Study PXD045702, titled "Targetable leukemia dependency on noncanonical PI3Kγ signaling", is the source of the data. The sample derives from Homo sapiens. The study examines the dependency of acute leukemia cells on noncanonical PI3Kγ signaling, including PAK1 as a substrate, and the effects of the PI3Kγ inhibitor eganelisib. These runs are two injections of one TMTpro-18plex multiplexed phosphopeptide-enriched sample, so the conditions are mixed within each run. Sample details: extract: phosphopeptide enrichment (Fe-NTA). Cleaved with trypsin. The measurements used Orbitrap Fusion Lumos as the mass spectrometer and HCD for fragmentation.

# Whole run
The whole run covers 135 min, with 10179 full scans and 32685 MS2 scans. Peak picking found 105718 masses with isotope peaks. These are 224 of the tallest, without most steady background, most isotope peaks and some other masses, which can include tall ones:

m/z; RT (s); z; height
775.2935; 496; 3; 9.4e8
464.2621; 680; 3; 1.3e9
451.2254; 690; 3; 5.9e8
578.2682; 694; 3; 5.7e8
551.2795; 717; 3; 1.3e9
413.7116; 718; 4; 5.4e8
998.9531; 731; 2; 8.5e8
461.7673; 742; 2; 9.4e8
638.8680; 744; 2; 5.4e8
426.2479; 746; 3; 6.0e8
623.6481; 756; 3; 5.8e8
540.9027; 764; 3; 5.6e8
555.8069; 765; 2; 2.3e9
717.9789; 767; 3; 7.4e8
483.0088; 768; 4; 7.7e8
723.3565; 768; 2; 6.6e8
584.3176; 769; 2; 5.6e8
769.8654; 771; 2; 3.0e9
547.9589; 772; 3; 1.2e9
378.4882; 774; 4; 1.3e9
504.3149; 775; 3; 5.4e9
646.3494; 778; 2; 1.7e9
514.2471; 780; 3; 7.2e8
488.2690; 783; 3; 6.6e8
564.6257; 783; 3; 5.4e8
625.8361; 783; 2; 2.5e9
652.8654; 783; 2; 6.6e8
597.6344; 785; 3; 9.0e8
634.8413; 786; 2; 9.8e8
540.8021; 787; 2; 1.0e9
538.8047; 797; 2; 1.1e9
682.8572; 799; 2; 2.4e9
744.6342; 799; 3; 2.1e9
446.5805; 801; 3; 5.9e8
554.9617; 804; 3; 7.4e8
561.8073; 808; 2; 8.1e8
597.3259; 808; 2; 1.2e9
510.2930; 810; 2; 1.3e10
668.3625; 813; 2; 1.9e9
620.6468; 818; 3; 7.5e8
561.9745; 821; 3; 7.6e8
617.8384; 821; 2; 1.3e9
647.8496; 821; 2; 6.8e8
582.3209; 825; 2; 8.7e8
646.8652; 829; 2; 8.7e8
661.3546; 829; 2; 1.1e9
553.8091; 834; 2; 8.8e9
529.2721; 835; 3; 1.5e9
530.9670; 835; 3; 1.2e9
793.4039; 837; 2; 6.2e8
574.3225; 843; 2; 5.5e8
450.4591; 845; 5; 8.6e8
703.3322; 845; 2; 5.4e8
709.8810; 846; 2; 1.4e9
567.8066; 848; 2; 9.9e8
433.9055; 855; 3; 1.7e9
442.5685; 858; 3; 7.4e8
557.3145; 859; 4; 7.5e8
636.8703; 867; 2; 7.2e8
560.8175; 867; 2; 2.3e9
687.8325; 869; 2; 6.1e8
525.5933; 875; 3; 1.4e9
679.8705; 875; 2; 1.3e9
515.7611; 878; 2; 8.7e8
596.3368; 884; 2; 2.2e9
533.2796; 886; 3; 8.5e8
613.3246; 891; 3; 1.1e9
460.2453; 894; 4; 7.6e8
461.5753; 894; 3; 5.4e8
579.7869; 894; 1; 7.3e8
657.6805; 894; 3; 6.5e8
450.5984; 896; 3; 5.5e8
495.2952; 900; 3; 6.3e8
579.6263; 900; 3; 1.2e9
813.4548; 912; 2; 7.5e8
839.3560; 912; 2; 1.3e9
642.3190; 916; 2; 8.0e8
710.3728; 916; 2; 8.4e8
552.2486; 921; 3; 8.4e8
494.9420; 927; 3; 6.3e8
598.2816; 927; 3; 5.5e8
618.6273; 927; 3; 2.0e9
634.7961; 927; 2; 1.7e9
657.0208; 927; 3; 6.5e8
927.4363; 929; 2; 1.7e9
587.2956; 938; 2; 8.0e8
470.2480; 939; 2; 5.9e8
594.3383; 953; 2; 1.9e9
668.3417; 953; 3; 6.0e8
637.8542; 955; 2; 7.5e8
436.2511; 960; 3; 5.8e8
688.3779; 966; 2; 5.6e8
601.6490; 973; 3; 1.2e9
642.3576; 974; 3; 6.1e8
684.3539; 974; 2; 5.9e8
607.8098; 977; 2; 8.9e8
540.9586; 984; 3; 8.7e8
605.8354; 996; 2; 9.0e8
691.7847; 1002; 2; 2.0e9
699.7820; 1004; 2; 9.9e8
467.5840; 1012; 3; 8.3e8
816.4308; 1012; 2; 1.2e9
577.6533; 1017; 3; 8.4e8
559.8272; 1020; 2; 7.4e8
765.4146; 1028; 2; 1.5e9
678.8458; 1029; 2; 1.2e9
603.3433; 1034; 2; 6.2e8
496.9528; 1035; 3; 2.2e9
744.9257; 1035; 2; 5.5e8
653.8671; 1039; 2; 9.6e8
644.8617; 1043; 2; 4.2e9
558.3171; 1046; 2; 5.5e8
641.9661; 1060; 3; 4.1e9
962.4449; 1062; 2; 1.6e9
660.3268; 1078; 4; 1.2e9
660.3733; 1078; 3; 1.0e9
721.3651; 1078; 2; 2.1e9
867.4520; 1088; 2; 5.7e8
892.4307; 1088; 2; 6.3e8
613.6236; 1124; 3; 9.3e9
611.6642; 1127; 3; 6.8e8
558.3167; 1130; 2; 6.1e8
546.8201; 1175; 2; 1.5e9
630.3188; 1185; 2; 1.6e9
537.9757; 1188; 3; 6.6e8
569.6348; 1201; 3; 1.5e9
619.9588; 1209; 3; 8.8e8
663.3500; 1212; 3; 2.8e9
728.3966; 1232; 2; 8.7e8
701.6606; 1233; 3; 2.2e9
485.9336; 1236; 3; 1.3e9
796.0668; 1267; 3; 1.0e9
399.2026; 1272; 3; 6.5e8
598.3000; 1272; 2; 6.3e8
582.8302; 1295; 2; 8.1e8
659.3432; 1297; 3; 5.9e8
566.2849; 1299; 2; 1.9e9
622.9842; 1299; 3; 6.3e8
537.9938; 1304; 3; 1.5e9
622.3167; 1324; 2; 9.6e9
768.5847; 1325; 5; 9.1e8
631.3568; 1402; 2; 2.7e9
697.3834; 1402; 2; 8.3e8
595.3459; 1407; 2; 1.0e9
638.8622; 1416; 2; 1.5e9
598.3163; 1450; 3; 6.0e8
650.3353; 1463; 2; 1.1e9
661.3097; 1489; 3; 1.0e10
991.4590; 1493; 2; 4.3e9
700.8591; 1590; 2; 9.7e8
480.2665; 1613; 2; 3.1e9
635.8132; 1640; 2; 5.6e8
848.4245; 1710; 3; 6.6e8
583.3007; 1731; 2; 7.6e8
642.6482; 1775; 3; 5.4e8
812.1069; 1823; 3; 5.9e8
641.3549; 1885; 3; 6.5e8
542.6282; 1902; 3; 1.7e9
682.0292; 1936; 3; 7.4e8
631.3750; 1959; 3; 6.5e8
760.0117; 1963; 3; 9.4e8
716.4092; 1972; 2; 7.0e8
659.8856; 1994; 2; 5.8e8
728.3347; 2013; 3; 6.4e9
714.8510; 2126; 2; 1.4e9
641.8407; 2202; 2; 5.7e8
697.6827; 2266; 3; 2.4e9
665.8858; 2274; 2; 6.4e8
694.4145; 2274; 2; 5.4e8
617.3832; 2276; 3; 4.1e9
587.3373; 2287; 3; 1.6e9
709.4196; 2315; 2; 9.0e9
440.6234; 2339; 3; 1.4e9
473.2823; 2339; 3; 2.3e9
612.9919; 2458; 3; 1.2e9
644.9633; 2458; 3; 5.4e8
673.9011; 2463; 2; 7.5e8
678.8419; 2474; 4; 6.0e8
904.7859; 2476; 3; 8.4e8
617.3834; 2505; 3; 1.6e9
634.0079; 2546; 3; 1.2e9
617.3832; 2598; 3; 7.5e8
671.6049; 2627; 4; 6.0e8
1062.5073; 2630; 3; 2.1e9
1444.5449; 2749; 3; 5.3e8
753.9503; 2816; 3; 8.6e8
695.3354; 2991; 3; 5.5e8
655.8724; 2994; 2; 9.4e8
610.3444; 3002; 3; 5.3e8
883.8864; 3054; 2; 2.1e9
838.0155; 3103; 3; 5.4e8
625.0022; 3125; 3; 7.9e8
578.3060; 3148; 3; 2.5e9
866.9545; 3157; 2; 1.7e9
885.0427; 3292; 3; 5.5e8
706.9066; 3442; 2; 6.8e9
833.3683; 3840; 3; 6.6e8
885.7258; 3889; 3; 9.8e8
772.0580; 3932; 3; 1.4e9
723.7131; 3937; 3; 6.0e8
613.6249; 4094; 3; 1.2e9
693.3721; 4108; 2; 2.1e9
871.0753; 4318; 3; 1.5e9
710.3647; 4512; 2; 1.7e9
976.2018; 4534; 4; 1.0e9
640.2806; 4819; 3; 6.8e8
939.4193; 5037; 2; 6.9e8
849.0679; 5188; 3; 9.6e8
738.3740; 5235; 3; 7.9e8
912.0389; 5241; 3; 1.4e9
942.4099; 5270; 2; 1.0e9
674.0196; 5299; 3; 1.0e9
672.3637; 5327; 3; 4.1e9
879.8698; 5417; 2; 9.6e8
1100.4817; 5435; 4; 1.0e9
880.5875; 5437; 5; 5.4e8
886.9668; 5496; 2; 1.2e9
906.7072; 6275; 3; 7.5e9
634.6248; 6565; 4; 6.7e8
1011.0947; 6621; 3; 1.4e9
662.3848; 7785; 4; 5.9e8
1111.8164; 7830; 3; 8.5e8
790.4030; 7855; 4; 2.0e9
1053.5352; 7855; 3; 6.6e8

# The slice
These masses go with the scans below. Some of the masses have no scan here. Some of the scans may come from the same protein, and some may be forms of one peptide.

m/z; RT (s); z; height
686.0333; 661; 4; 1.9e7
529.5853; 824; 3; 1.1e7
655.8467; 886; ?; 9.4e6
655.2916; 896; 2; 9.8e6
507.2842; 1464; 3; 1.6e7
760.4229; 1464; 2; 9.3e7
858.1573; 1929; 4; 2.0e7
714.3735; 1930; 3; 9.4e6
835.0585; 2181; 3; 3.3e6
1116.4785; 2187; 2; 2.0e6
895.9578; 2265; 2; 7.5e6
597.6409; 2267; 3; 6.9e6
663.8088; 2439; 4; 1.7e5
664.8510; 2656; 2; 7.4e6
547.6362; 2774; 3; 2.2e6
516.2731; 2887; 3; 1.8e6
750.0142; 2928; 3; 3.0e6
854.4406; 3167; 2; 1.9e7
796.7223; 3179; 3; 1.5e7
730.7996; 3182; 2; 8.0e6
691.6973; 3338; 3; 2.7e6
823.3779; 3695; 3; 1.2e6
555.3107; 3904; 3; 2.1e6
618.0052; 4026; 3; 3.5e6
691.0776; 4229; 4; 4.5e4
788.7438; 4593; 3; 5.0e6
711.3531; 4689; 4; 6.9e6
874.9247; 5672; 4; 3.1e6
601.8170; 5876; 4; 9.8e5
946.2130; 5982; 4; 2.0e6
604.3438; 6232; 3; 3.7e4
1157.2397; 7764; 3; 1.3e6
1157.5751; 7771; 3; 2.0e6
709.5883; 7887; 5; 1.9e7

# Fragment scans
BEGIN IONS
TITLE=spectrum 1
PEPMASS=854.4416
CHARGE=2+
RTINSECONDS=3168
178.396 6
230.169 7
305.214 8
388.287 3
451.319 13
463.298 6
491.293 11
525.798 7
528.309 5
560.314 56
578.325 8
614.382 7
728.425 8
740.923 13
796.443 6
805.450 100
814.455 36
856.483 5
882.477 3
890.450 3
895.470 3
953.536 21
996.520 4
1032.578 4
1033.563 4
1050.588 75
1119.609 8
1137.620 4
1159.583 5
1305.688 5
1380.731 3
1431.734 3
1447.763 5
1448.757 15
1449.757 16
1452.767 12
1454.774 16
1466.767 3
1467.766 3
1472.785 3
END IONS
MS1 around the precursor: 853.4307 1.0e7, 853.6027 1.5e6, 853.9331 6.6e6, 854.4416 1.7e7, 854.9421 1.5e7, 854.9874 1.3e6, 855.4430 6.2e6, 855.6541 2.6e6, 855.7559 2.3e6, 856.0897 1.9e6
Matched peaks: 451.319 [y1], 614.382 [y2], 728.425 [y3], 856.483 [y4], 953.536 [y5], 1050.588 [y6], 525.798 [y6^2+], 491.293 [b1], 1033.563 [y6-NH3], 1119.609 [y7-H3PO4], 560.314 [b2-H3PO4], 882.477 [b5-H3PO4], 996.520 [b6-H3PO4], 1159.583 [b7-H3PO4], 463.298 [a1], 805.450 [p-H3PO4^2+], 305.214 [cleaved tag]
Possible sequences:
- [TMTpro]-WS[Phospho]PPQNYK[TMTpro] | 99%
From: Abscission/NoCut checkpoint regulator (ZFYVE19, Q96K21)

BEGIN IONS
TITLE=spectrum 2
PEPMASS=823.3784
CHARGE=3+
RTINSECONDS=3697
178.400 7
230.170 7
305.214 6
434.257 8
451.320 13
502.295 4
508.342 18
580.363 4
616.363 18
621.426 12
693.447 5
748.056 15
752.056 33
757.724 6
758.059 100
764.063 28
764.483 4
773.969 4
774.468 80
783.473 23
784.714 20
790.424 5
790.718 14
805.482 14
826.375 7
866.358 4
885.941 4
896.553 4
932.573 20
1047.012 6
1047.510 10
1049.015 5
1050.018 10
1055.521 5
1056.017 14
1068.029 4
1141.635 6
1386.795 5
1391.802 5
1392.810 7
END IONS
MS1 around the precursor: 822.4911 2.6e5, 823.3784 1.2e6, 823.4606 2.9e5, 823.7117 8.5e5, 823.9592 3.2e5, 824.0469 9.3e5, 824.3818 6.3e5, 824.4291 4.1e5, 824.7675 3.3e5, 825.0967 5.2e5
Matched peaks: 451.320 [y1], 508.342 [y2], 621.426 [y3], 896.553 [y5], 1141.635 [y7], 885.941 [y13-H3PO4^2+], 502.295 [b2-H3PO4], 790.718 [p-H3PO4^3+], 305.214 [cleaved tag]
Possible sequences:
- [TMTpro]-QS[Phospho]SS[Phospho]SRDDNMFQIGK[TMTpro] | 30%
- [TMTpro]-QS[Phospho]SSS[Phospho]RDDNMFQIGK[TMTpro] | 30%
- [TMTpro]-QS[Phospho]S[Phospho]SSRDDNMFQIGK[TMTpro] | 25%
From: Activated RNA polymerase II transcriptional coactivator p15 (SUB1, P53999)

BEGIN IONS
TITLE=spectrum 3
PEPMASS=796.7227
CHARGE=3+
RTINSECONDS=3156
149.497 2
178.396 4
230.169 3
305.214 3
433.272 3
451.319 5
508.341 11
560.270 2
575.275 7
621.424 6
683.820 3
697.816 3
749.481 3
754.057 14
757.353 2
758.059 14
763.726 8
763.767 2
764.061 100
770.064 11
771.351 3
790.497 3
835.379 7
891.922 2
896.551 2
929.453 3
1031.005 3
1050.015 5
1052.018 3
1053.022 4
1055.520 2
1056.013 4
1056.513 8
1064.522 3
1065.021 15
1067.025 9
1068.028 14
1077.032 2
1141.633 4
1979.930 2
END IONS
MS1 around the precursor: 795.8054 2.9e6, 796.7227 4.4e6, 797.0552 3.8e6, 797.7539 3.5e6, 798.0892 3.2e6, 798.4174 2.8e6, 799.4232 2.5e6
Matched peaks: 451.319 [y1], 508.341 [y2], 621.424 [y3], 749.481 [y4], 896.551 [y5], 1141.633 [y7], 433.272 [b1], 929.453 [y14-H3PO4^2+], 575.275 [b8-H3PO4^2+], 697.816 [b10-H3PO4^2+], 771.351 [b11-H3PO4^2+], 835.379 [b12-H3PO4^2+], 891.922 [b13-H3PO4^2+], 764.061 [p-H3PO4^3+], 305.214 [cleaved tag]
Possible sequences:
- [TMTpro]-QSSSS[Phospho]RDDNMFQIGK[TMTpro] | 25%
- [TMTpro]-QS[Phospho]SSSRDDNMFQIGK[TMTpro] | 25%
- [TMTpro]-QSS[Phospho]SSRDDNMFQIGK[TMTpro] | 25%
- [TMTpro]-QSSS[Phospho]SRDDNMFQIGK[TMTpro] | 20%
From: Activated RNA polymerase II transcriptional coactivator p15 (SUB1, P53999)

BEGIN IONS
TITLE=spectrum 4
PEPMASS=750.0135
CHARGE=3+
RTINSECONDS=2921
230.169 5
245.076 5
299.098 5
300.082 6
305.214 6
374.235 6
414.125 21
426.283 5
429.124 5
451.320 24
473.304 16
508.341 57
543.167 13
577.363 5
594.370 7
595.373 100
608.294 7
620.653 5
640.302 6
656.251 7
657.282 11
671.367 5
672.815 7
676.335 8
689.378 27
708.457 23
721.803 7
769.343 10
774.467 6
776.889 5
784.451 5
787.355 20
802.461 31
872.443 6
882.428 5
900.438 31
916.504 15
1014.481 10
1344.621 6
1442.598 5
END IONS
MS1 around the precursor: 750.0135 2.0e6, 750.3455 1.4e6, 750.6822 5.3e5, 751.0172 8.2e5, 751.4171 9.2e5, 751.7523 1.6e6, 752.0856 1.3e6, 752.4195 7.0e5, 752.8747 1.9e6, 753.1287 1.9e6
Matched peaks: 451.320 [y1], 508.341 [y2], 595.373 [y3], 708.457 [y4], 787.355 [b4], 900.438 [b5], 1014.481 [b6], 577.363 [y3-H2O], 473.304 [b2-H3PO4], 640.302 [b3-H2O], 689.378 [b4-H3PO4], 769.343 [b4-H2O], 802.461 [b5-H3PO4], 882.428 [b5-H2O], 916.504 [b6-H3PO4], 1442.598 [b10-H3PO4], 872.443 [a5], 245.076 [int. DE], 305.214 [cleaved tag]
Possible sequences:
- [TMTpro]-S[Phospho]VSEINS[Phospho]DDELSGK[TMTpro] | 99%
From: TATA element modulatory factor (TMF1, P82094)

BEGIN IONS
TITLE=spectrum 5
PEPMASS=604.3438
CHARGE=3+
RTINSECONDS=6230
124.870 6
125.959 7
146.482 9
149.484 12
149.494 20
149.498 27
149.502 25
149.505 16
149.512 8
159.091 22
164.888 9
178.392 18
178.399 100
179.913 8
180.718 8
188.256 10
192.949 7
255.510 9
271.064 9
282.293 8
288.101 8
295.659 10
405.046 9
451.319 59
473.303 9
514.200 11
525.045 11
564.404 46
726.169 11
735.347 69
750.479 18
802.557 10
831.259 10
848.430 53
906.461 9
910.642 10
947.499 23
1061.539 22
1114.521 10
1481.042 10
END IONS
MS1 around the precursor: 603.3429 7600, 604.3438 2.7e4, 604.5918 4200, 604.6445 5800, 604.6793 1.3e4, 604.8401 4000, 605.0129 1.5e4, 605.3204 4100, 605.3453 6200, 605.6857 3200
Matched peaks: 451.319 [y1], 564.404 [y2], 750.479 [y3], 735.347 [b4], 848.430 [b5], 947.499 [b6], 1061.539 [b7], 159.091 [immonium W]
Possible sequences:
- [TMTpro]-EADDIVNWLK[TMTpro] | 90%
From: Protein disulfide-isomerase (P4HB, P07237)

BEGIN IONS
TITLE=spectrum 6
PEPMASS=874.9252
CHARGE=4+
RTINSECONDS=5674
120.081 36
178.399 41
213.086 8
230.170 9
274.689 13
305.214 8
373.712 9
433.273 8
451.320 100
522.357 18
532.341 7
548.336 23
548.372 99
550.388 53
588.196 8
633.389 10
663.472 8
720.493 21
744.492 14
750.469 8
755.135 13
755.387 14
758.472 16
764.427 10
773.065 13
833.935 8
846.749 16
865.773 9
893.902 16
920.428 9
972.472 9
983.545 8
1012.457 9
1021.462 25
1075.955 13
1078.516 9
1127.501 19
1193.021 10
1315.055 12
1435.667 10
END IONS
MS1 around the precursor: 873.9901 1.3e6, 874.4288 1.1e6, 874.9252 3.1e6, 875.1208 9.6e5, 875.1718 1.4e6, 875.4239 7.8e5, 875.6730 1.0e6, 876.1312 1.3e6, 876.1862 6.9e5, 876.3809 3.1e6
Matched peaks: 451.320 [y1], 550.388 [y2], 663.472 [y3], 720.493 [y4], 433.273 [b1], 532.341 [b2], 633.389 [b3], 764.427 [b4], 893.902 [b13^2+], 1021.462 [b16^2+], 1127.501 [b18^2+], 1193.021 [b19^2+], 1315.055 [b21^2+], 1435.667 [b11-H3PO4], 972.472 [b16-H3PO4^2+], 1012.457 [b16-H2O^2+], 1078.516 [b18-H3PO4^2+], 213.086 [int. PD], 588.196 [int. PDMED], 120.081 [immonium F], 305.214 [cleaved tag]
Possible sequences:
- [TMTpro]-QVTMAEASEDS[Phospho]PRPSAPDMEDFGLVK[TMTpro] at M+1 | 75%
- [TMTpro]-QVTMAEAS[Phospho]EDSPRPSAPDMEDFGLVK[TMTpro] at M+1 | 20%
From: DNA polymerase epsilon catalytic subunit A (POLE, Q07864)

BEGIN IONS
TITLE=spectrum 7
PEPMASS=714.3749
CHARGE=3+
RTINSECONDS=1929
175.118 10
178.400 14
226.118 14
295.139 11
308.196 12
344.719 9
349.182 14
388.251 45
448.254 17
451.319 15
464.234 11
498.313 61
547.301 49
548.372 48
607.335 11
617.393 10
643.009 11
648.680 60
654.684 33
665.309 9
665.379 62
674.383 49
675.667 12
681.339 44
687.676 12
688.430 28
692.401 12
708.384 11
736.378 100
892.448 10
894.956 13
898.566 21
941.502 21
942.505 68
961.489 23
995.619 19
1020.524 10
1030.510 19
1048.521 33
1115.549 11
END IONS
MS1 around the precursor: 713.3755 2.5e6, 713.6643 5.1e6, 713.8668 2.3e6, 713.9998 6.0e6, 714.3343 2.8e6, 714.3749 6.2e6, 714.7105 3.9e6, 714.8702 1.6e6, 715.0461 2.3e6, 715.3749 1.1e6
Matched peaks: 451.319 [y1], 548.372 [y2], 547.301 [y7^2+], 607.335 [b3], 736.378 [b4], 961.489 [b6], 1048.521 [b7], 617.393 [y3-H3PO4], 349.182 [y3-H2O^2+], 688.430 [y4-H3PO4], 344.719 [y4-H3PO4^2+], 898.566 [y6-H3PO4], 995.619 [y7-H3PO4], 498.313 [y7-H3PO4^2+], 1030.510 [b7-H2O], 708.384 [a4], 1020.524 [a7], 226.118 [int. PQ], 308.196 [int. PPI]
Possible sequences:
- [TMTpro]-SNTEPQSPPIAS[Phospho]PK[TMTpro] | 99%
From: TATA element modulatory factor (TMF1, P82094)

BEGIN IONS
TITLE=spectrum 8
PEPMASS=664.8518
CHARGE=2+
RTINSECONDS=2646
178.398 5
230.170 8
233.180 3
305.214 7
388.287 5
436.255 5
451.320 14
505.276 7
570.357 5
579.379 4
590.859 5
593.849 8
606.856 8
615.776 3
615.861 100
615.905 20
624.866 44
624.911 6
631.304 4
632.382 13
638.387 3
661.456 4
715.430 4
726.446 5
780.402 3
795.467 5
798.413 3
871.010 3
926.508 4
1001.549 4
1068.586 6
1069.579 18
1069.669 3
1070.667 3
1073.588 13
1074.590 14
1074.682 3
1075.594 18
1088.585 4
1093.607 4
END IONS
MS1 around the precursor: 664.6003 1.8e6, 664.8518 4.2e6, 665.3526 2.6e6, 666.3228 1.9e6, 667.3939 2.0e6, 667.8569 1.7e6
Matched peaks: 436.255 [b1], 798.413 [b4], 505.276 [b2-H2O], 780.402 [b4-H2O], 305.214 [cleaved tag]
Possible sequences:
- [TMTpro]-MSFQEVQR | 30%
From: 1-phosphatidylinositol 4,5-bisphosphate phosphodiesterase delta-4 (PLCD4, Q9BRC7), if the peptide is right

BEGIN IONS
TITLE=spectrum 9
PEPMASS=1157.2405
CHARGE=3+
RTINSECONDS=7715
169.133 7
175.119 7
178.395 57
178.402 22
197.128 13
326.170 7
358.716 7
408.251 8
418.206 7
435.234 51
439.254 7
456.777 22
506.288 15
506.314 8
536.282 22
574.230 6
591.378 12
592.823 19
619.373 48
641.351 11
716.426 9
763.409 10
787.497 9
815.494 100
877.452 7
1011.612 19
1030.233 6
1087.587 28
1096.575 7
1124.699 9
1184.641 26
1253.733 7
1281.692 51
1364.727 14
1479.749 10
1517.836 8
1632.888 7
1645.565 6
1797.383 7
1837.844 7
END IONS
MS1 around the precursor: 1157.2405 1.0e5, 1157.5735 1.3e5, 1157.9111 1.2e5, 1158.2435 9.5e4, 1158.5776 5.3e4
Matched peaks: 175.119 [y1], 435.234 [y3], 536.282 [y4], 763.409 [y6], 877.452 [y7], 1087.587 [y9], 1184.641 [y10], 592.823 [y10^2+], 1281.692 [y11], 641.351 [y11^2+], 506.288 [b2], 619.373 [b3], 716.426 [b4], 815.494 [b5], 1011.612 [b7], 1124.699 [b8], 1253.733 [b9], 418.206 [y3-NH3], 1364.727 [y12-H3PO4], 1479.749 [y13-H3PO4], 591.378 [a3], 787.497 [a5], 169.133 [int. PV-CO], 197.128 [int. PV], 439.254 [int. PVLE]
Possible sequences:
- [TMTpro]-NSLPVPVLETYNTC[Carbamidomethyl]DT[Phospho]PPPLNNLTPYR | 98%
From: Actin-binding protein WASF2 (WASF2, Q9Y6W5)

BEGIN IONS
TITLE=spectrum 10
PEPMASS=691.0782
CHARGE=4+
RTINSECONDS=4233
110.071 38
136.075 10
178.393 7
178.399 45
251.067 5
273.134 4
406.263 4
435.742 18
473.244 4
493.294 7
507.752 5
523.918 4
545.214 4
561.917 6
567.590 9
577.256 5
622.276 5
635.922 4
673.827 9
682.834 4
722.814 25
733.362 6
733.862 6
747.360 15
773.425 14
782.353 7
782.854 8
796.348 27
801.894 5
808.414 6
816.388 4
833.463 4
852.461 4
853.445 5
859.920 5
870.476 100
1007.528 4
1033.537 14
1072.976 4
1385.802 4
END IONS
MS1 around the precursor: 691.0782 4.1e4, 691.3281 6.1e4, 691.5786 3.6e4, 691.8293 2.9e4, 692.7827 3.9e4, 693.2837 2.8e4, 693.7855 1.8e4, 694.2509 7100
Matched peaks: 773.425 [y7], 870.476 [y8], 435.742 [y8^2+], 1033.537 [y9], 406.263 [b1], 493.294 [b2], 808.414 [b5], 473.244 [b6^2+], 722.814 [b10^2+], 796.348 [b11^2+], 1072.976 [b16^2+], 852.461 [y8-H2O], 853.445 [y8-NH3], 859.920 [y15-H3PO4^2+], 507.752 [b7-H3PO4^2+], 673.827 [b10-H3PO4^2+], 747.360 [b11-H3PO4^2+], 110.071 [immonium H], 136.075 [immonium Y]
Possible sequences:
- [TMTpro]-TSPMSHS[Phospho]FANFHYPGVQNLSR | 99%
From: WD repeat-containing protein 47 (WDR47, O94967)

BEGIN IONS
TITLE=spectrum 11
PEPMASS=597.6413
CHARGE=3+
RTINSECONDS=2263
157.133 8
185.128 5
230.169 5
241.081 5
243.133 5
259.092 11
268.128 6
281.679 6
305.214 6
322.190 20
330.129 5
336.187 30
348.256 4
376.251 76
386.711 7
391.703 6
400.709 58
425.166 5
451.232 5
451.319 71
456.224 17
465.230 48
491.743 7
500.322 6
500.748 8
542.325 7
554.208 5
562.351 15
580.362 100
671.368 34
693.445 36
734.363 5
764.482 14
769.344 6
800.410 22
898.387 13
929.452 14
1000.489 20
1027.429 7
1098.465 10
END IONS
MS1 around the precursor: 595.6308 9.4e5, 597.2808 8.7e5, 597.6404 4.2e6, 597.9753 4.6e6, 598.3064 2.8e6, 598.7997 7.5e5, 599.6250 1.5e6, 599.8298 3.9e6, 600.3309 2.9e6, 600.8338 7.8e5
Matched peaks: 451.319 [y1], 580.362 [y2], 693.445 [y3], 764.482 [y4], 376.251 [b1], 769.344 [b4], 898.387 [b5], 1027.429 [b6], 1098.465 [b7], 562.351 [y2-H2O], 281.679 [y2-H2O^2+], 542.325 [b3-H3PO4], 671.368 [b4-H3PO4], 800.410 [b5-H3PO4], 929.452 [b6-H3PO4], 1000.489 [b7-H3PO4], 348.256 [a1], 157.133 [int. AL-CO], 185.128 [int. AL], 241.081 [int. EE-H2O], 243.133 [int. LE], 259.092 [int. EE], 330.129 [int. EEA], 305.214 [cleaved tag]
Possible sequences:
- [TMTpro]-APS[Phospho]EEEALEK[TMTpro] | 99%
From: Probable ATP-dependent RNA helicase DHX34 (DHX34, Q14147)

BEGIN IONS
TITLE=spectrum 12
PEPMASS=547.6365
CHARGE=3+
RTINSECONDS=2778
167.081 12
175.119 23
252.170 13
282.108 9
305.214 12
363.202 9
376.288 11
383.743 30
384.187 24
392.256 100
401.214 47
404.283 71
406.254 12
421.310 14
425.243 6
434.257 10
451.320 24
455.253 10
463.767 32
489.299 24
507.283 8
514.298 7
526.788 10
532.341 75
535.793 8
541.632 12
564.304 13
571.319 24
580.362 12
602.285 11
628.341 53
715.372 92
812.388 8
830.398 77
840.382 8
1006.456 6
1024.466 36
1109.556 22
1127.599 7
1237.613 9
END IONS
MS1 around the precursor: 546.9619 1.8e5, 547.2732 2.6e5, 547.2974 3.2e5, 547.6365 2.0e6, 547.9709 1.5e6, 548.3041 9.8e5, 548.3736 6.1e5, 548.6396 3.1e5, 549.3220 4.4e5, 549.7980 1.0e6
Matched peaks: 175.119 [y1], 401.214 [y3], 514.298 [y4], 571.319 [y5], 628.341 [y6], 715.372 [y7], 830.398 [y8], 1109.556 [y11], 1237.613 [y12], 404.283 [b1], 532.341 [b2], 1127.599 [b9], 384.187 [y3-NH3], 812.388 [y8-H2O], 376.288 [a1], 541.632 [p-H2O^3+], 167.081 [int. S[Dehydrated]P], 282.108 [int. S[Dehydrated]PD], 305.214 [cleaved tag]
Possible sequences:
- [TMTpro]-VQIS[Dehydrated]PDSGGLPER | 85%
From: Far upstream element-binding protein 2 (KHSRP, Q92945)

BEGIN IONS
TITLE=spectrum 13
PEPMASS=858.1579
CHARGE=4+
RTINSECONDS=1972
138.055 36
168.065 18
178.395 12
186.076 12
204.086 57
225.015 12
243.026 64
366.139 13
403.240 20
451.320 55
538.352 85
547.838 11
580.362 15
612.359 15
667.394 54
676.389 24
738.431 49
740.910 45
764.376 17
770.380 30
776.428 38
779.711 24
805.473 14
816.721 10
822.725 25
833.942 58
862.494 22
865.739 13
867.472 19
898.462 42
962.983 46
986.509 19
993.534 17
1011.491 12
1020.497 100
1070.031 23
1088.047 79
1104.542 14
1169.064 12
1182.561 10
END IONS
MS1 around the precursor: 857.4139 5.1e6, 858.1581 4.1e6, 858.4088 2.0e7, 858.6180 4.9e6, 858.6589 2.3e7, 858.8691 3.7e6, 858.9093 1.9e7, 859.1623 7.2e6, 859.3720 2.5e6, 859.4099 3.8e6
Matched peaks: none made
Possible sequences: unassigned

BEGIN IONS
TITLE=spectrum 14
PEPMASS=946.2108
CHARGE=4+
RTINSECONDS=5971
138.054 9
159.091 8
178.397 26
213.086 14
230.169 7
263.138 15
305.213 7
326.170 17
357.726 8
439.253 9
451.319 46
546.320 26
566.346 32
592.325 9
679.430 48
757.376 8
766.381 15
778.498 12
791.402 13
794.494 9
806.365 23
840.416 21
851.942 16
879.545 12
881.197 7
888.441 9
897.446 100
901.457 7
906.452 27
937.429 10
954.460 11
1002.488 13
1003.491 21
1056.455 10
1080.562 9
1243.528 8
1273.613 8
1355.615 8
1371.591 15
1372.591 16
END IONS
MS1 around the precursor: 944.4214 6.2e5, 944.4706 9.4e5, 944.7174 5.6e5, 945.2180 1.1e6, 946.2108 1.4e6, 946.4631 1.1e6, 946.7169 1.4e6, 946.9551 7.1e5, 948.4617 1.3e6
Matched peaks: 451.319 [y1], 566.346 [y2], 679.430 [y3], 778.498 [y4], 879.545 [y5], 840.416 [b5], 954.460 [b6], 1243.528 [b8], 1371.591 [b9], 546.320 [b3-H3PO4], 937.429 [b6-NH3], 1273.613 [b9-H3PO4], 326.170 [int. PDI], 439.253 [int. PDIL], 305.213 [cleaved tag], 1372.591 [b9 isotope]
Possible sequences:
- [TMTpro]-SAT[Phospho]PVNC[Carbamidomethyl]EQPDILVSST[Phospho]PINEGQTVLDK[TMTpro] at M+1 | 25%
- [TMTpro]-SAT[Phospho]PVNC[Carbamidomethyl]EQPDILVS[Phospho]STPIN[Deamidated]EGQTVLDK[TMTpro] | 25%
- [TMTpro]-SAT[Phospho]PVNC[Carbamidomethyl]EQPDILVSS[Phospho]TPINEGQTVLDK[TMTpro] at M+1 | 15%
- [TMTpro]-SAT[Phospho]PVNC[Carbamidomethyl]EQPDILVS[Phospho]STPINEGQTVLDK[TMTpro] at M+1 | 15%
From: TATA element modulatory factor (TMF1, P82094), if the peptide is right

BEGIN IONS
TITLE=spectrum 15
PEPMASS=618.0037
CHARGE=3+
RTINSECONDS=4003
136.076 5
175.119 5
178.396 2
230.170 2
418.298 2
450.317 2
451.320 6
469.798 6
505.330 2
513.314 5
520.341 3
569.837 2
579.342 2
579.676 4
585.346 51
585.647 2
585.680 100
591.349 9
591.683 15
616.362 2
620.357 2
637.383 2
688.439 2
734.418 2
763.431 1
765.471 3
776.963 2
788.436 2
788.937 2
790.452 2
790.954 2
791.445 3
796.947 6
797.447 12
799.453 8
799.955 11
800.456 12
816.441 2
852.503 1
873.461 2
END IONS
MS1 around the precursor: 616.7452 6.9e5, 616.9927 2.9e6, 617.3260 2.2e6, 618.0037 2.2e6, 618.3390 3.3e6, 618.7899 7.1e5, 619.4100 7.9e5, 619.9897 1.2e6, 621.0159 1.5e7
Matched peaks: 175.119 [y1], 513.314 [y5], 469.798 [y9^2+], 569.837 [y11^2+], 418.298 [b1], 765.471 [y7-NH3], 616.362 [b3-H3PO4], 816.441 [b5-H3PO4], 873.461 [b6-H3PO4], 790.452 [b13-H3PO4^2+], 585.346 [p-H3PO4^3+], 585.680 [p-H3PO4^3+ isotope], 790.954 [b13-H3PO4^2+ isotope]
Possible sequences:
- [TMTpro]-LES[Phospho]AEGVLRPGAIR | 85%
From: DNA polymerase epsilon catalytic subunit A (POLE, Q07864)

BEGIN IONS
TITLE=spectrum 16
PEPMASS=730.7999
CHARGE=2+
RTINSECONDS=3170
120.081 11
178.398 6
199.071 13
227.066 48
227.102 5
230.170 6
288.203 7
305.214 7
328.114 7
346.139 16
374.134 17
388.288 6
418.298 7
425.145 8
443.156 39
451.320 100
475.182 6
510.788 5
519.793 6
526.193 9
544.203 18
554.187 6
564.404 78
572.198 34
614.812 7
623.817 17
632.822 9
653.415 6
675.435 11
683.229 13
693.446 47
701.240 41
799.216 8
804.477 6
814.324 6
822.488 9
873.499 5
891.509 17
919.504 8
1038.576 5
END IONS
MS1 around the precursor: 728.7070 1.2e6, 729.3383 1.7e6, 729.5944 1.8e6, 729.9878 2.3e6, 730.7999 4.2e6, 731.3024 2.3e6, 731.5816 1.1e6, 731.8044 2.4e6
Matched peaks: 451.320 [y1], 564.404 [y2], 693.446 [y3], 822.488 [y4], 675.435 [y3-H2O], 804.477 [y4-H2O], 891.509 [y5-H3PO4], 1038.576 [y6-H3PO4], 519.793 [y6-H3PO4^2+], 227.066 [b2-H3PO4], 374.134 [b3-H3PO4], 799.216 [b6-H3PO4], 120.081 [immonium F], 305.214 [cleaved tag]
Possible sequences:
- [Acetyl]-S[Phospho]DFS[Phospho]EELK[TMTpro] | 99%
From: TATA box-binding protein-associated factor RNA polymerase I subunit A (TAF1A, Q15573)

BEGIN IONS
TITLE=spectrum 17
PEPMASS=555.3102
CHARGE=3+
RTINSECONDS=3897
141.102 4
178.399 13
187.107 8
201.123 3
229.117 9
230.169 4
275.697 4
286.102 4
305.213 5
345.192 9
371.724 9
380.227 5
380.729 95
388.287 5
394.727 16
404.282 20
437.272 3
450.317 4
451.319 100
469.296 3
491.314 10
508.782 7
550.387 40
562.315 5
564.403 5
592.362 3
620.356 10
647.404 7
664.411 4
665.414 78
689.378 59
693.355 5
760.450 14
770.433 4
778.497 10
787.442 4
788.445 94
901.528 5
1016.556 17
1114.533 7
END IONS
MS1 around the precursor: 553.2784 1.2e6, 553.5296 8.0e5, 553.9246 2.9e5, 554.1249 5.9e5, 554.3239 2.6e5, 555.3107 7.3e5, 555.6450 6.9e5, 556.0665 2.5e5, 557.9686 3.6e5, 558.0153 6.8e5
Matched peaks: 451.319 [y1], 550.387 [y2], 275.697 [y2^2+], 665.414 [y3], 778.497 [y4], 404.282 [b1], 491.314 [b2], 620.356 [b3], 1114.533 [b7], 647.404 [y3-H2O], 689.378 [b4-H3PO4], 788.445 [b5-H3PO4], 901.528 [b6-H3PO4], 1016.556 [b7-H3PO4], 592.362 [a3], 201.123 [int. ID-CO], 229.117 [int. ID], 305.213 [cleaved tag]
Possible sequences:
- [TMTpro]-VSES[Phospho]VIDVK[TMTpro] | 99%
From: TATA element modulatory factor (TMF1, P82094)

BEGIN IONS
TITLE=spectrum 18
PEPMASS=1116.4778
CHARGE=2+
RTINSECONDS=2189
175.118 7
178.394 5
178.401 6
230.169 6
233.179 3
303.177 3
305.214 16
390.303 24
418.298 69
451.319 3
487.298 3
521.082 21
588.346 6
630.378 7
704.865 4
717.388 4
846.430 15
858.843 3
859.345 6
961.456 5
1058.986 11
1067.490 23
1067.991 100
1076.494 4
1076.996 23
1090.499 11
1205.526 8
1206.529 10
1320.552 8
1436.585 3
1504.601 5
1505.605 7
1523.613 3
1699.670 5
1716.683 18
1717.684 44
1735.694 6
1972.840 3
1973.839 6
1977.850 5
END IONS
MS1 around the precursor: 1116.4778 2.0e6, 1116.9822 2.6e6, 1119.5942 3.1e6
Matched peaks: 175.118 [y1], 303.177 [y2], 487.298 [y4], 588.346 [y5], 717.388 [y6], 846.430 [y7], 961.456 [y8], 1090.499 [y9], 1205.526 [y10], 1320.552 [y11], 418.298 [b1], 630.378 [b3], 1504.601 [y13-H3PO4], 1716.683 [y15-H3PO4], 858.843 [y15-H3PO4^2+], 390.303 [a1], 1067.490 [p-H3PO4^2+], 305.214 [cleaved tag], 859.345 [y15-H3PO4^2+ isotope], 1206.529 [y10 isotope], 1505.605 [y13-H3PO4 isotope]
Possible sequences:
- [TMTpro]-LPDS[Phospho]DDDEDEETAIQR | 99%
From: Abscission/NoCut checkpoint regulator (ZFYVE19, Q96K21)

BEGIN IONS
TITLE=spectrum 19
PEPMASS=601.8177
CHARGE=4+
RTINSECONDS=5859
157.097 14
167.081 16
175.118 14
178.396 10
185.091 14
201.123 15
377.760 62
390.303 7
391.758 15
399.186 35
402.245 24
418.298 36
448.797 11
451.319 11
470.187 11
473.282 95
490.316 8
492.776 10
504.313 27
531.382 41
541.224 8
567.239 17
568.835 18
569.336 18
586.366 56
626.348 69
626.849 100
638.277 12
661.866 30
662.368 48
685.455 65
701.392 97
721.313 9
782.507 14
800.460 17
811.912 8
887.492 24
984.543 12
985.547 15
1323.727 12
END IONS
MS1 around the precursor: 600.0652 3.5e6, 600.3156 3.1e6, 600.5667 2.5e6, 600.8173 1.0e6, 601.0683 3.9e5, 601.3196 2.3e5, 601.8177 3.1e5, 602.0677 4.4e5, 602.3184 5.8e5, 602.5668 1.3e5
Matched peaks: 175.118 [y1], 402.245 [y3], 473.282 [y4], 586.366 [y5], 701.392 [y6], 800.460 [y7], 887.492 [y8], 984.543 [y9], 492.776 [y9^2+], 418.298 [b1], 531.382 [b2], 569.336 [y5-NH3], 685.455 [b4-H3PO4], 782.507 [b5-H3PO4], 390.303 [a1], 157.097 [int. PS-CO], 167.081 [int. PS-H2O], 185.091 [int. PS], 399.186 [int. PSVD], 470.187 [int. PQED], 541.224 [int. PQEDA], 567.239 [int. PPQED], 638.277 [int. PPQEDA]
Possible sequences:
- [TMTpro]-ILAT[Phospho]PPQEDAPSVDIANIR | 99%
From: Transketolase (TKT, P29401)

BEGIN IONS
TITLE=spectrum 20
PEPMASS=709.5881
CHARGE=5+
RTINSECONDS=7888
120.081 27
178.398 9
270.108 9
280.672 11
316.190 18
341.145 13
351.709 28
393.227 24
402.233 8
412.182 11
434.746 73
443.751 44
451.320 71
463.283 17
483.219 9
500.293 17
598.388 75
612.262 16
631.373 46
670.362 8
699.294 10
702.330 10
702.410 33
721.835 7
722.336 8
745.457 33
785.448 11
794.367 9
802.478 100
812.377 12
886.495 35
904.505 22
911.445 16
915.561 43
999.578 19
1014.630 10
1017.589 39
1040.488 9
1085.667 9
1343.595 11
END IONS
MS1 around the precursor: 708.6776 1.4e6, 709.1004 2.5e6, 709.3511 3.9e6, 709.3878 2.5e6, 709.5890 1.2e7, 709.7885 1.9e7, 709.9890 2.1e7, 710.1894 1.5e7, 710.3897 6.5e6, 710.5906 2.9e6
Matched peaks: 451.320 [y1], 598.388 [y2], 745.457 [y3], 802.478 [y4], 915.561 [y5], 1014.630 [y6], 1085.667 [y7], 463.283 [b2], 631.373 [b4], 702.410 [b5], 904.505 [b7], 1017.589 [b8], 393.227 [y4-NH3^2+], 785.448 [b6-H2O], 886.495 [b7-H2O], 999.578 [b8-H2O], 270.108 [int. PDG], 341.145 [int. PDGA], 412.182 [int. PDGAA], 483.219 [int. PDGAAA], 120.081 [immonium F]
Possible sequences:
- [TMTpro]-TGPAATTLPDGAAAESLVESSEVAVIGFFK[TMTpro] | 90%
From: Protein disulfide-isomerase (P4HB, P07237)

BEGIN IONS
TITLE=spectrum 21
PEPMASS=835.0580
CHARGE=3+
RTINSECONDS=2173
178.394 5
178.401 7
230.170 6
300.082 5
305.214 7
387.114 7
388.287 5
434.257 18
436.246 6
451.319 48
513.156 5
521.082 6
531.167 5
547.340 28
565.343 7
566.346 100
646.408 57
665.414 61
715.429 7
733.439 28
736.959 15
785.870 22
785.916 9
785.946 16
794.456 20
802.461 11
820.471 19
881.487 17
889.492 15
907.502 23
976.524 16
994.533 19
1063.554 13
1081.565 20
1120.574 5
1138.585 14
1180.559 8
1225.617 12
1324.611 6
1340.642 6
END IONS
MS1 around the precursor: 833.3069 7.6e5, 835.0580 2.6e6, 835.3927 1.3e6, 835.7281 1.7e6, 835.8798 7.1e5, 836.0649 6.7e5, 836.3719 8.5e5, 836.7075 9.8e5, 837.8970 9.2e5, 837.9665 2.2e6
Matched peaks: 451.319 [y1], 566.346 [y2], 665.414 [y3], 794.456 [y4], 881.487 [y5], 434.257 [b1], 547.340 [b2], 646.408 [b3], 733.439 [b4], 820.471 [b5], 907.502 [b6], 994.533 [b7], 1081.565 [b8], 1138.585 [b9], 1225.617 [b10], 1340.642 [b11], 1180.559 [y8-H3PO4], 1324.611 [y10-H3PO4], 715.429 [b4-H2O], 802.461 [b5-H2O], 889.492 [b6-H2O], 976.524 [b7-H2O], 1063.554 [b8-H2O], 1120.574 [b9-H2O], 305.214 [cleaved tag]
Possible sequences:
- [TMTpro]-ELVSSSSSGSDS[Phospho]DSEVDK[TMTpro] | 95%
From: Activated RNA polymerase II transcriptional coactivator p15 (SUB1, P53999)

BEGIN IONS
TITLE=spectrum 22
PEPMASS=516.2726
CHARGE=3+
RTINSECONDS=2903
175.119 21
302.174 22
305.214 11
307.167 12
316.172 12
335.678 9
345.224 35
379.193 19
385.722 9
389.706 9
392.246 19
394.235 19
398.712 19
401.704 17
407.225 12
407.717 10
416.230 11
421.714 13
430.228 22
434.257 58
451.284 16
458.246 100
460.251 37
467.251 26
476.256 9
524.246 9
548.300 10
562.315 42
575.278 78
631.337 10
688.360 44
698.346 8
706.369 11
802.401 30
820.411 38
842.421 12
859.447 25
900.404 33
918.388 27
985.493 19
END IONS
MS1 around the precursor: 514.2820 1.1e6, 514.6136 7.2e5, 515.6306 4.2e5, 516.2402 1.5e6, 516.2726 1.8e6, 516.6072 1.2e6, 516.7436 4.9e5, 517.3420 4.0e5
Matched peaks: 175.119 [y1], 345.224 [y3], 460.251 [y4], 575.278 [y5], 688.360 [y6], 985.493 [y9], 434.257 [b1], 562.315 [b2], 859.447 [b5], 335.678 [y6-H2O^2+], 842.421 [b5-NH3], 305.214 [cleaved tag]
Possible sequences:
- [TMTpro]-EQIS[Dehydrated]DIDDAVR | 85%
From: Activated RNA polymerase II transcriptional coactivator p15 (SUB1, P53999)

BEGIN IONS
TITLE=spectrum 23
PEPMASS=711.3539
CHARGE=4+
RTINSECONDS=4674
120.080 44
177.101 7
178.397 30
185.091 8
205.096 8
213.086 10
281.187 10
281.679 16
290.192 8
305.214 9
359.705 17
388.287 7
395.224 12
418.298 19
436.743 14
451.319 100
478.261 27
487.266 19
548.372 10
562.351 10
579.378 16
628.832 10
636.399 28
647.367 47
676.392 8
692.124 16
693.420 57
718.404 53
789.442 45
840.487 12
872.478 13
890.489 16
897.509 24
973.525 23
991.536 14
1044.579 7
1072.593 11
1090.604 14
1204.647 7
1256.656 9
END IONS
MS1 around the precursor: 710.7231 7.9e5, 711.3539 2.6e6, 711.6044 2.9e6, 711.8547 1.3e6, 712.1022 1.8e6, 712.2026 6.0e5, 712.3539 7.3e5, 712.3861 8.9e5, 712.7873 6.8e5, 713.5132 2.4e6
Matched peaks: 451.319 [y1], 579.378 [y2], 290.192 [y2^2+], 636.399 [y3], 693.420 [y4], 840.487 [y5], 897.509 [y6], 1044.579 [y7], 1256.656 [y9], 628.832 [y9^2+], 418.298 [b1], 647.367 [b4], 718.404 [b5], 789.442 [b6], 890.489 [b7], 991.536 [b8], 1090.604 [b9], 1204.647 [b10], 562.351 [y2-NH3], 281.679 [y2-NH3^2+], 676.392 [y4-NH3], 872.478 [b7-H2O], 973.525 [b8-H2O], 1072.593 [b9-H2O], 177.101 [int. FG-CO], 185.091 [int. PD-CO], 205.096 [int. FG], 213.086 [int. PD], 120.080 [immonium F], 305.214 [cleaved tag]
Possible sequences:
- [TMTpro]-IGGDAATTVNNST[Phospho]PDFGFGGQK[TMTpro] | 60%
- [TMTpro]-IGGDAATTVNNS[Phospho]TPDFGFGGQK[TMTpro] | 35%
From: Far upstream element-binding protein 2 (KHSRP, Q92945)

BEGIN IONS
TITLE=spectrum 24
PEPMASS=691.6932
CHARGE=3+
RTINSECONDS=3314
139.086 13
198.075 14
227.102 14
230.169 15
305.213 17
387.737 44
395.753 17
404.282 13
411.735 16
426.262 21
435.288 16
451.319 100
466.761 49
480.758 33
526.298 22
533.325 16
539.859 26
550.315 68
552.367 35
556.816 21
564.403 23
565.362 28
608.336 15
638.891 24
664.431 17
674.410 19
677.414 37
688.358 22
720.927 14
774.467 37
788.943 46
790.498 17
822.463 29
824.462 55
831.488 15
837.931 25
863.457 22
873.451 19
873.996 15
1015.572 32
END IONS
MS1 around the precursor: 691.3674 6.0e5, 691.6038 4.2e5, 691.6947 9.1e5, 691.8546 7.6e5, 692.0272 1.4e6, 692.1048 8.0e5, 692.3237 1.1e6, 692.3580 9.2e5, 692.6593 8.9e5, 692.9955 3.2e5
Matched peaks: 451.319 [y1], 677.414 [y3], 774.467 [y4], 387.737 [y4^2+], 831.488 [y5], 1015.572 [y7], 556.816 [y8^2+], 550.315 [b3], 863.457 [b6-H3PO4], 305.213 [cleaved tag]
Possible sequences:
- [TMTpro]-SSAPFS[Phospho]PPSGPPEK[TMTpro] | 99%
From: Rootletin (CROCC, Q5TZA2)

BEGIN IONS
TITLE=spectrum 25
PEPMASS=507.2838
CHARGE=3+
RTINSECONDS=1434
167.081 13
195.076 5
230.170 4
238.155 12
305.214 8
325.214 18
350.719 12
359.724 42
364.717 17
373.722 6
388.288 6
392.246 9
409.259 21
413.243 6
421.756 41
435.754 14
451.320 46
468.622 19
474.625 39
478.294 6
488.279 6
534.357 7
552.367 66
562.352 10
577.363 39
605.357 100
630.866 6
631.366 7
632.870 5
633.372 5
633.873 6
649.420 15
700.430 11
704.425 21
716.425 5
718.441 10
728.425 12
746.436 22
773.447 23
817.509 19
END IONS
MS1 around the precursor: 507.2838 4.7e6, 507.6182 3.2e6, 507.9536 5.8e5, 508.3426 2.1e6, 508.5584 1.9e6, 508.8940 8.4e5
Matched peaks: 451.320 [y1], 552.367 [y2], 649.420 [y3], 325.214 [y3^2+], 392.246 [b1], 605.357 [b3], 704.425 [b4], 534.357 [y2-H2O], 718.441 [y4-H3PO4], 359.724 [y4-H3PO4^2+], 817.509 [y5-H3PO4], 409.259 [y5-H3PO4^2+], 488.279 [b2-H2O], 773.447 [b5-H3PO4], 478.294 [a2], 577.363 [a3], 474.625 [p-H3PO4^3+], 305.214 [cleaved tag]
Possible sequences:
- [TMTpro]-SNVVS[Phospho]PTK[TMTpro] | 99%
From: La-related protein 4 (LARP4, Q71RC2)

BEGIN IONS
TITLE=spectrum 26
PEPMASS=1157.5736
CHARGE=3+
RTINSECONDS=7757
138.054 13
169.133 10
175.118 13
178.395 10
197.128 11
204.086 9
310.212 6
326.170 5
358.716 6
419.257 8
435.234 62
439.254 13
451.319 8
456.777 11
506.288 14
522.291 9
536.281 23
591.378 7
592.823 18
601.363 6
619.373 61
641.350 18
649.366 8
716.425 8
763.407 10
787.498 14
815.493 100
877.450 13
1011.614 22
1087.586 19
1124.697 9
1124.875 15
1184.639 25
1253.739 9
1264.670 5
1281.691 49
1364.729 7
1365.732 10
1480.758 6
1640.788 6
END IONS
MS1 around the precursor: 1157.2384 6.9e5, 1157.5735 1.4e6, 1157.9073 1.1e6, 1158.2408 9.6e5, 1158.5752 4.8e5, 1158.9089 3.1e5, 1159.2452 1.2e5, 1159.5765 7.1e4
Matched peaks: 175.118 [y1], 435.234 [y3], 536.281 [y4], 649.366 [y5], 763.407 [y6], 877.450 [y7], 1087.586 [y9], 1184.639 [y10], 592.823 [y10^2+], 1281.691 [y11], 641.350 [y11^2+], 419.257 [b1], 506.288 [b2], 619.373 [b3], 716.425 [b4], 815.493 [b5], 1011.614 [b7], 1124.697 [b8], 1253.739 [b9], 1264.670 [y11-NH3], 1364.729 [y12-H3PO4], 601.363 [b3-H2O], 591.378 [a3], 787.498 [a5], 169.133 [int. PV-CO], 197.128 [int. PV], 310.212 [int. LPV], 439.254 [int. PVLE], 1365.732 [y12-H3PO4 isotope]
Possible sequences:
- [TMTpro]-NSLPVPVLETYNTC[Carbamidomethyl]DT[Phospho]PPPLNNLTPYR at M+1 | 85%
- [TMTpro]-NSLPVPVLET[Phospho]YNTC[Carbamidomethyl]DTPPPLNNLTPYR at M+1 | 5%
From: Actin-binding protein WASF2 (WASF2, Q9Y6W5)

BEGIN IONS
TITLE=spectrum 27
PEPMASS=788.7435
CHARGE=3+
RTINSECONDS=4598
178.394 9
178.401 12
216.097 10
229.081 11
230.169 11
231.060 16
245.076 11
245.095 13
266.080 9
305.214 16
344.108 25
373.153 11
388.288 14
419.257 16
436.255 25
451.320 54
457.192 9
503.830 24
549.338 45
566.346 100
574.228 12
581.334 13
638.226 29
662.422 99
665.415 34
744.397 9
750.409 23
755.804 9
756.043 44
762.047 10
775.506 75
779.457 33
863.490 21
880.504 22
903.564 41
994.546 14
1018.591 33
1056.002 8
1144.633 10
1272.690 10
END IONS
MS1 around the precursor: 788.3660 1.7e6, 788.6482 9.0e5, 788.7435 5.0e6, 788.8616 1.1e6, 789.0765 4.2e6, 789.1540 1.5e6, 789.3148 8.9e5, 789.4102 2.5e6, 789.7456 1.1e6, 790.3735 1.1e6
Matched peaks: 451.320 [y1], 566.346 [y2], 665.415 [y3], 779.457 [y4], 880.504 [y5], 994.546 [y6], 436.255 [b1], 549.338 [b2], 662.422 [b3], 775.506 [b4], 903.564 [b5], 1018.591 [b6], 1144.633 [b8-H3PO4], 1272.690 [b9-H3PO4], 216.097 [int. NT], 305.214 [cleaved tag]
Possible sequences:
- [TMTpro]-MILIQDGS[Phospho]QNTNVDK[TMTpro] | 99%
From: Far upstream element-binding protein 2 (KHSRP, Q92945)

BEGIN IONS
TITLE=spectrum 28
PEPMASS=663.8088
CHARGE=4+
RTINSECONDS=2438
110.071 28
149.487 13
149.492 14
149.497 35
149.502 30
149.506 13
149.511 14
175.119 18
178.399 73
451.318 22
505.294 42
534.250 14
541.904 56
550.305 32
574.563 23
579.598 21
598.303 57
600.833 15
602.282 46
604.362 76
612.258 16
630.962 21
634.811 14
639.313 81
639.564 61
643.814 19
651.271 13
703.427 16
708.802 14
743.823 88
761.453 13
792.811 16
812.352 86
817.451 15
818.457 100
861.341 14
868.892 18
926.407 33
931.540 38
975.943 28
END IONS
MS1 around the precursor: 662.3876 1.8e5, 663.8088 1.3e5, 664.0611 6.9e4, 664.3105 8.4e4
Matched peaks: none made
Possible sequences: not identified

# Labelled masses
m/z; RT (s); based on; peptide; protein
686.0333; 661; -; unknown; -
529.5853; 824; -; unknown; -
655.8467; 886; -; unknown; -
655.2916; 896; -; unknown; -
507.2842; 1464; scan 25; [TMTpro]-SNVVS[Phospho]PTK[TMTpro]; LARP4
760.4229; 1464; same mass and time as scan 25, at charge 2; [TMTpro]-SNVVS[Phospho]PTK[TMTpro]; LARP4
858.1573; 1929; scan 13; unknown; -
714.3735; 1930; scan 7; [TMTpro]-SNTEPQSPPIAS[Phospho]PK[TMTpro]; TMF1
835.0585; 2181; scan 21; [TMTpro]-ELVSSSSSGSDS[Phospho]DSEVDK[TMTpro]; SUB1
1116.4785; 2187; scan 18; [TMTpro]-LPDS[Phospho]DDDEDEETAIQR; ZFYVE19
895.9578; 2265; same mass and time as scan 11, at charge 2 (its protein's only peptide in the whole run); [TMTpro]-APS[Phospho]EEEALEK[TMTpro]; DHX34 (rests on one peptide)
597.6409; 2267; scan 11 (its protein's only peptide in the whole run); [TMTpro]-APS[Phospho]EEEALEK[TMTpro]; DHX34 (rests on one peptide)
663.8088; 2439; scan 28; unknown; -
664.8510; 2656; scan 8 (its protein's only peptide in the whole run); [TMTpro]-MSFQEVQR (only a guess); PLCD4, if the peptide is right (rests on one peptide)
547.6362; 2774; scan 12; [TMTpro]-VQIS[Dehydrated]PDSGGLPER; KHSRP
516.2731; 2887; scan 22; [TMTpro]-EQIS[Dehydrated]DIDDAVR; SUB1
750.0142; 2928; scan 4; [TMTpro]-S[Phospho]VSEINS[Phospho]DDELSGK[TMTpro]; TMF1
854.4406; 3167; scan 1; [TMTpro]-WS[Phospho]PPQNYK[TMTpro]; ZFYVE19
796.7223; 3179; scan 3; [TMTpro]-QSSSS[Phospho]RDDNMFQIGK[TMTpro] (site uncertain); SUB1
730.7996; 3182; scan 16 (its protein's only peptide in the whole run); [Acetyl]-S[Phospho]DFS[Phospho]EELK[TMTpro]; TAF1A (rests on one peptide)
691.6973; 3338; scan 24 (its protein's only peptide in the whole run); [TMTpro]-SSAPFS[Phospho]PPSGPPEK[TMTpro]; CROCC (rests on one peptide)
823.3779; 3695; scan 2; [TMTpro]-QS[Phospho]SS[Phospho]SRDDNMFQIGK[TMTpro] (site uncertain); SUB1
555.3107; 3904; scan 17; [TMTpro]-VSES[Phospho]VIDVK[TMTpro]; TMF1
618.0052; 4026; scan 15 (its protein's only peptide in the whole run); [TMTpro]-LES[Phospho]AEGVLRPGAIR; POLE (rests on one peptide)
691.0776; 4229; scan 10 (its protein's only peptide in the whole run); [TMTpro]-TSPMSHS[Phospho]FANFHYPGVQNLSR; WDR47 (rests on one peptide)
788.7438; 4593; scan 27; [TMTpro]-MILIQDGS[Phospho]QNTNVDK[TMTpro]; KHSRP
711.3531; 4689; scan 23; [TMTpro]-IGGDAATTVNNST[Phospho]PDFGFGGQK[TMTpro] (site uncertain); KHSRP
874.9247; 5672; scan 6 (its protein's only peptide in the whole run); [TMTpro]-QVTMAEASEDS[Phospho]PRPSAPDMEDFGLVK[TMTpro] at M+1 (site uncertain); POLE (rests on one peptide)
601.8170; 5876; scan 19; [TMTpro]-ILAT[Phospho]PPQEDAPSVDIANIR; TKT
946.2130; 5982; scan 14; [TMTpro]-SAT[Phospho]PVNC[Carbamidomethyl]EQPDILVSST[Phospho]PINEGQTVLDK[TMTpro] at M+1 (only a guess); TMF1, if the peptide is right
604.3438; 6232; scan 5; [TMTpro]-EADDIVNWLK[TMTpro]; P4HB
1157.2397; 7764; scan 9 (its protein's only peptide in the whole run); [TMTpro]-NSLPVPVLETYNTC[Carbamidomethyl]DT[Phospho]PPPLNNLTPYR; WASF2 (rests on one peptide)
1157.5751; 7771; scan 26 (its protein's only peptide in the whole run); [TMTpro]-NSLPVPVLETYNTC[Carbamidomethyl]DT[Phospho]PPPLNNLTPYR at M+1 (site uncertain); WASF2 (rests on one peptide)
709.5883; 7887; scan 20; [TMTpro]-TGPAATTLPDGAAAESLVESSEVAVIGFFK[TMTpro]; P4HB

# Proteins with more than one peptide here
- Scans 1 and 18: 2 peptides of Abscission/NoCut checkpoint regulator (ZFYVE19, Q96K21). These scans cover residues 143-150 and 351-366 of its 471 residues.
- Scans 2, 3, 21 and 22: 3 peptides of Activated RNA polymerase II transcriptional coactivator p15 (SUB1, P53999). These scans cover residues 6-23, 54-68 and 115-125 of its 127 residues.
- Scans 4, 7 and 17: 3 peptides of TATA element modulatory factor (TMF1, P82094). These scans cover residues 66-79, 196-204 and 338-351 of its 1093 residues. Scan 14 may belong here too.
- Scans 5 and 20: 2 peptides of Protein disulfide-isomerase (P4HB, P07237). These scans cover residues 121-130 and 133-162 of its 508 residues.
- Scans 6 and 15: 2 peptides of DNA polymerase epsilon catalytic subunit A (POLE, Q07864). These scans cover residues 1194-1219 and 1295-1308 of its 2286 residues.
- Scans 12, 23 and 27: 3 peptides of Far upstream element-binding protein 2 (KHSRP, Q92945). These scans cover residues 88-109, 178-190 and 267-281 of its 711 residues.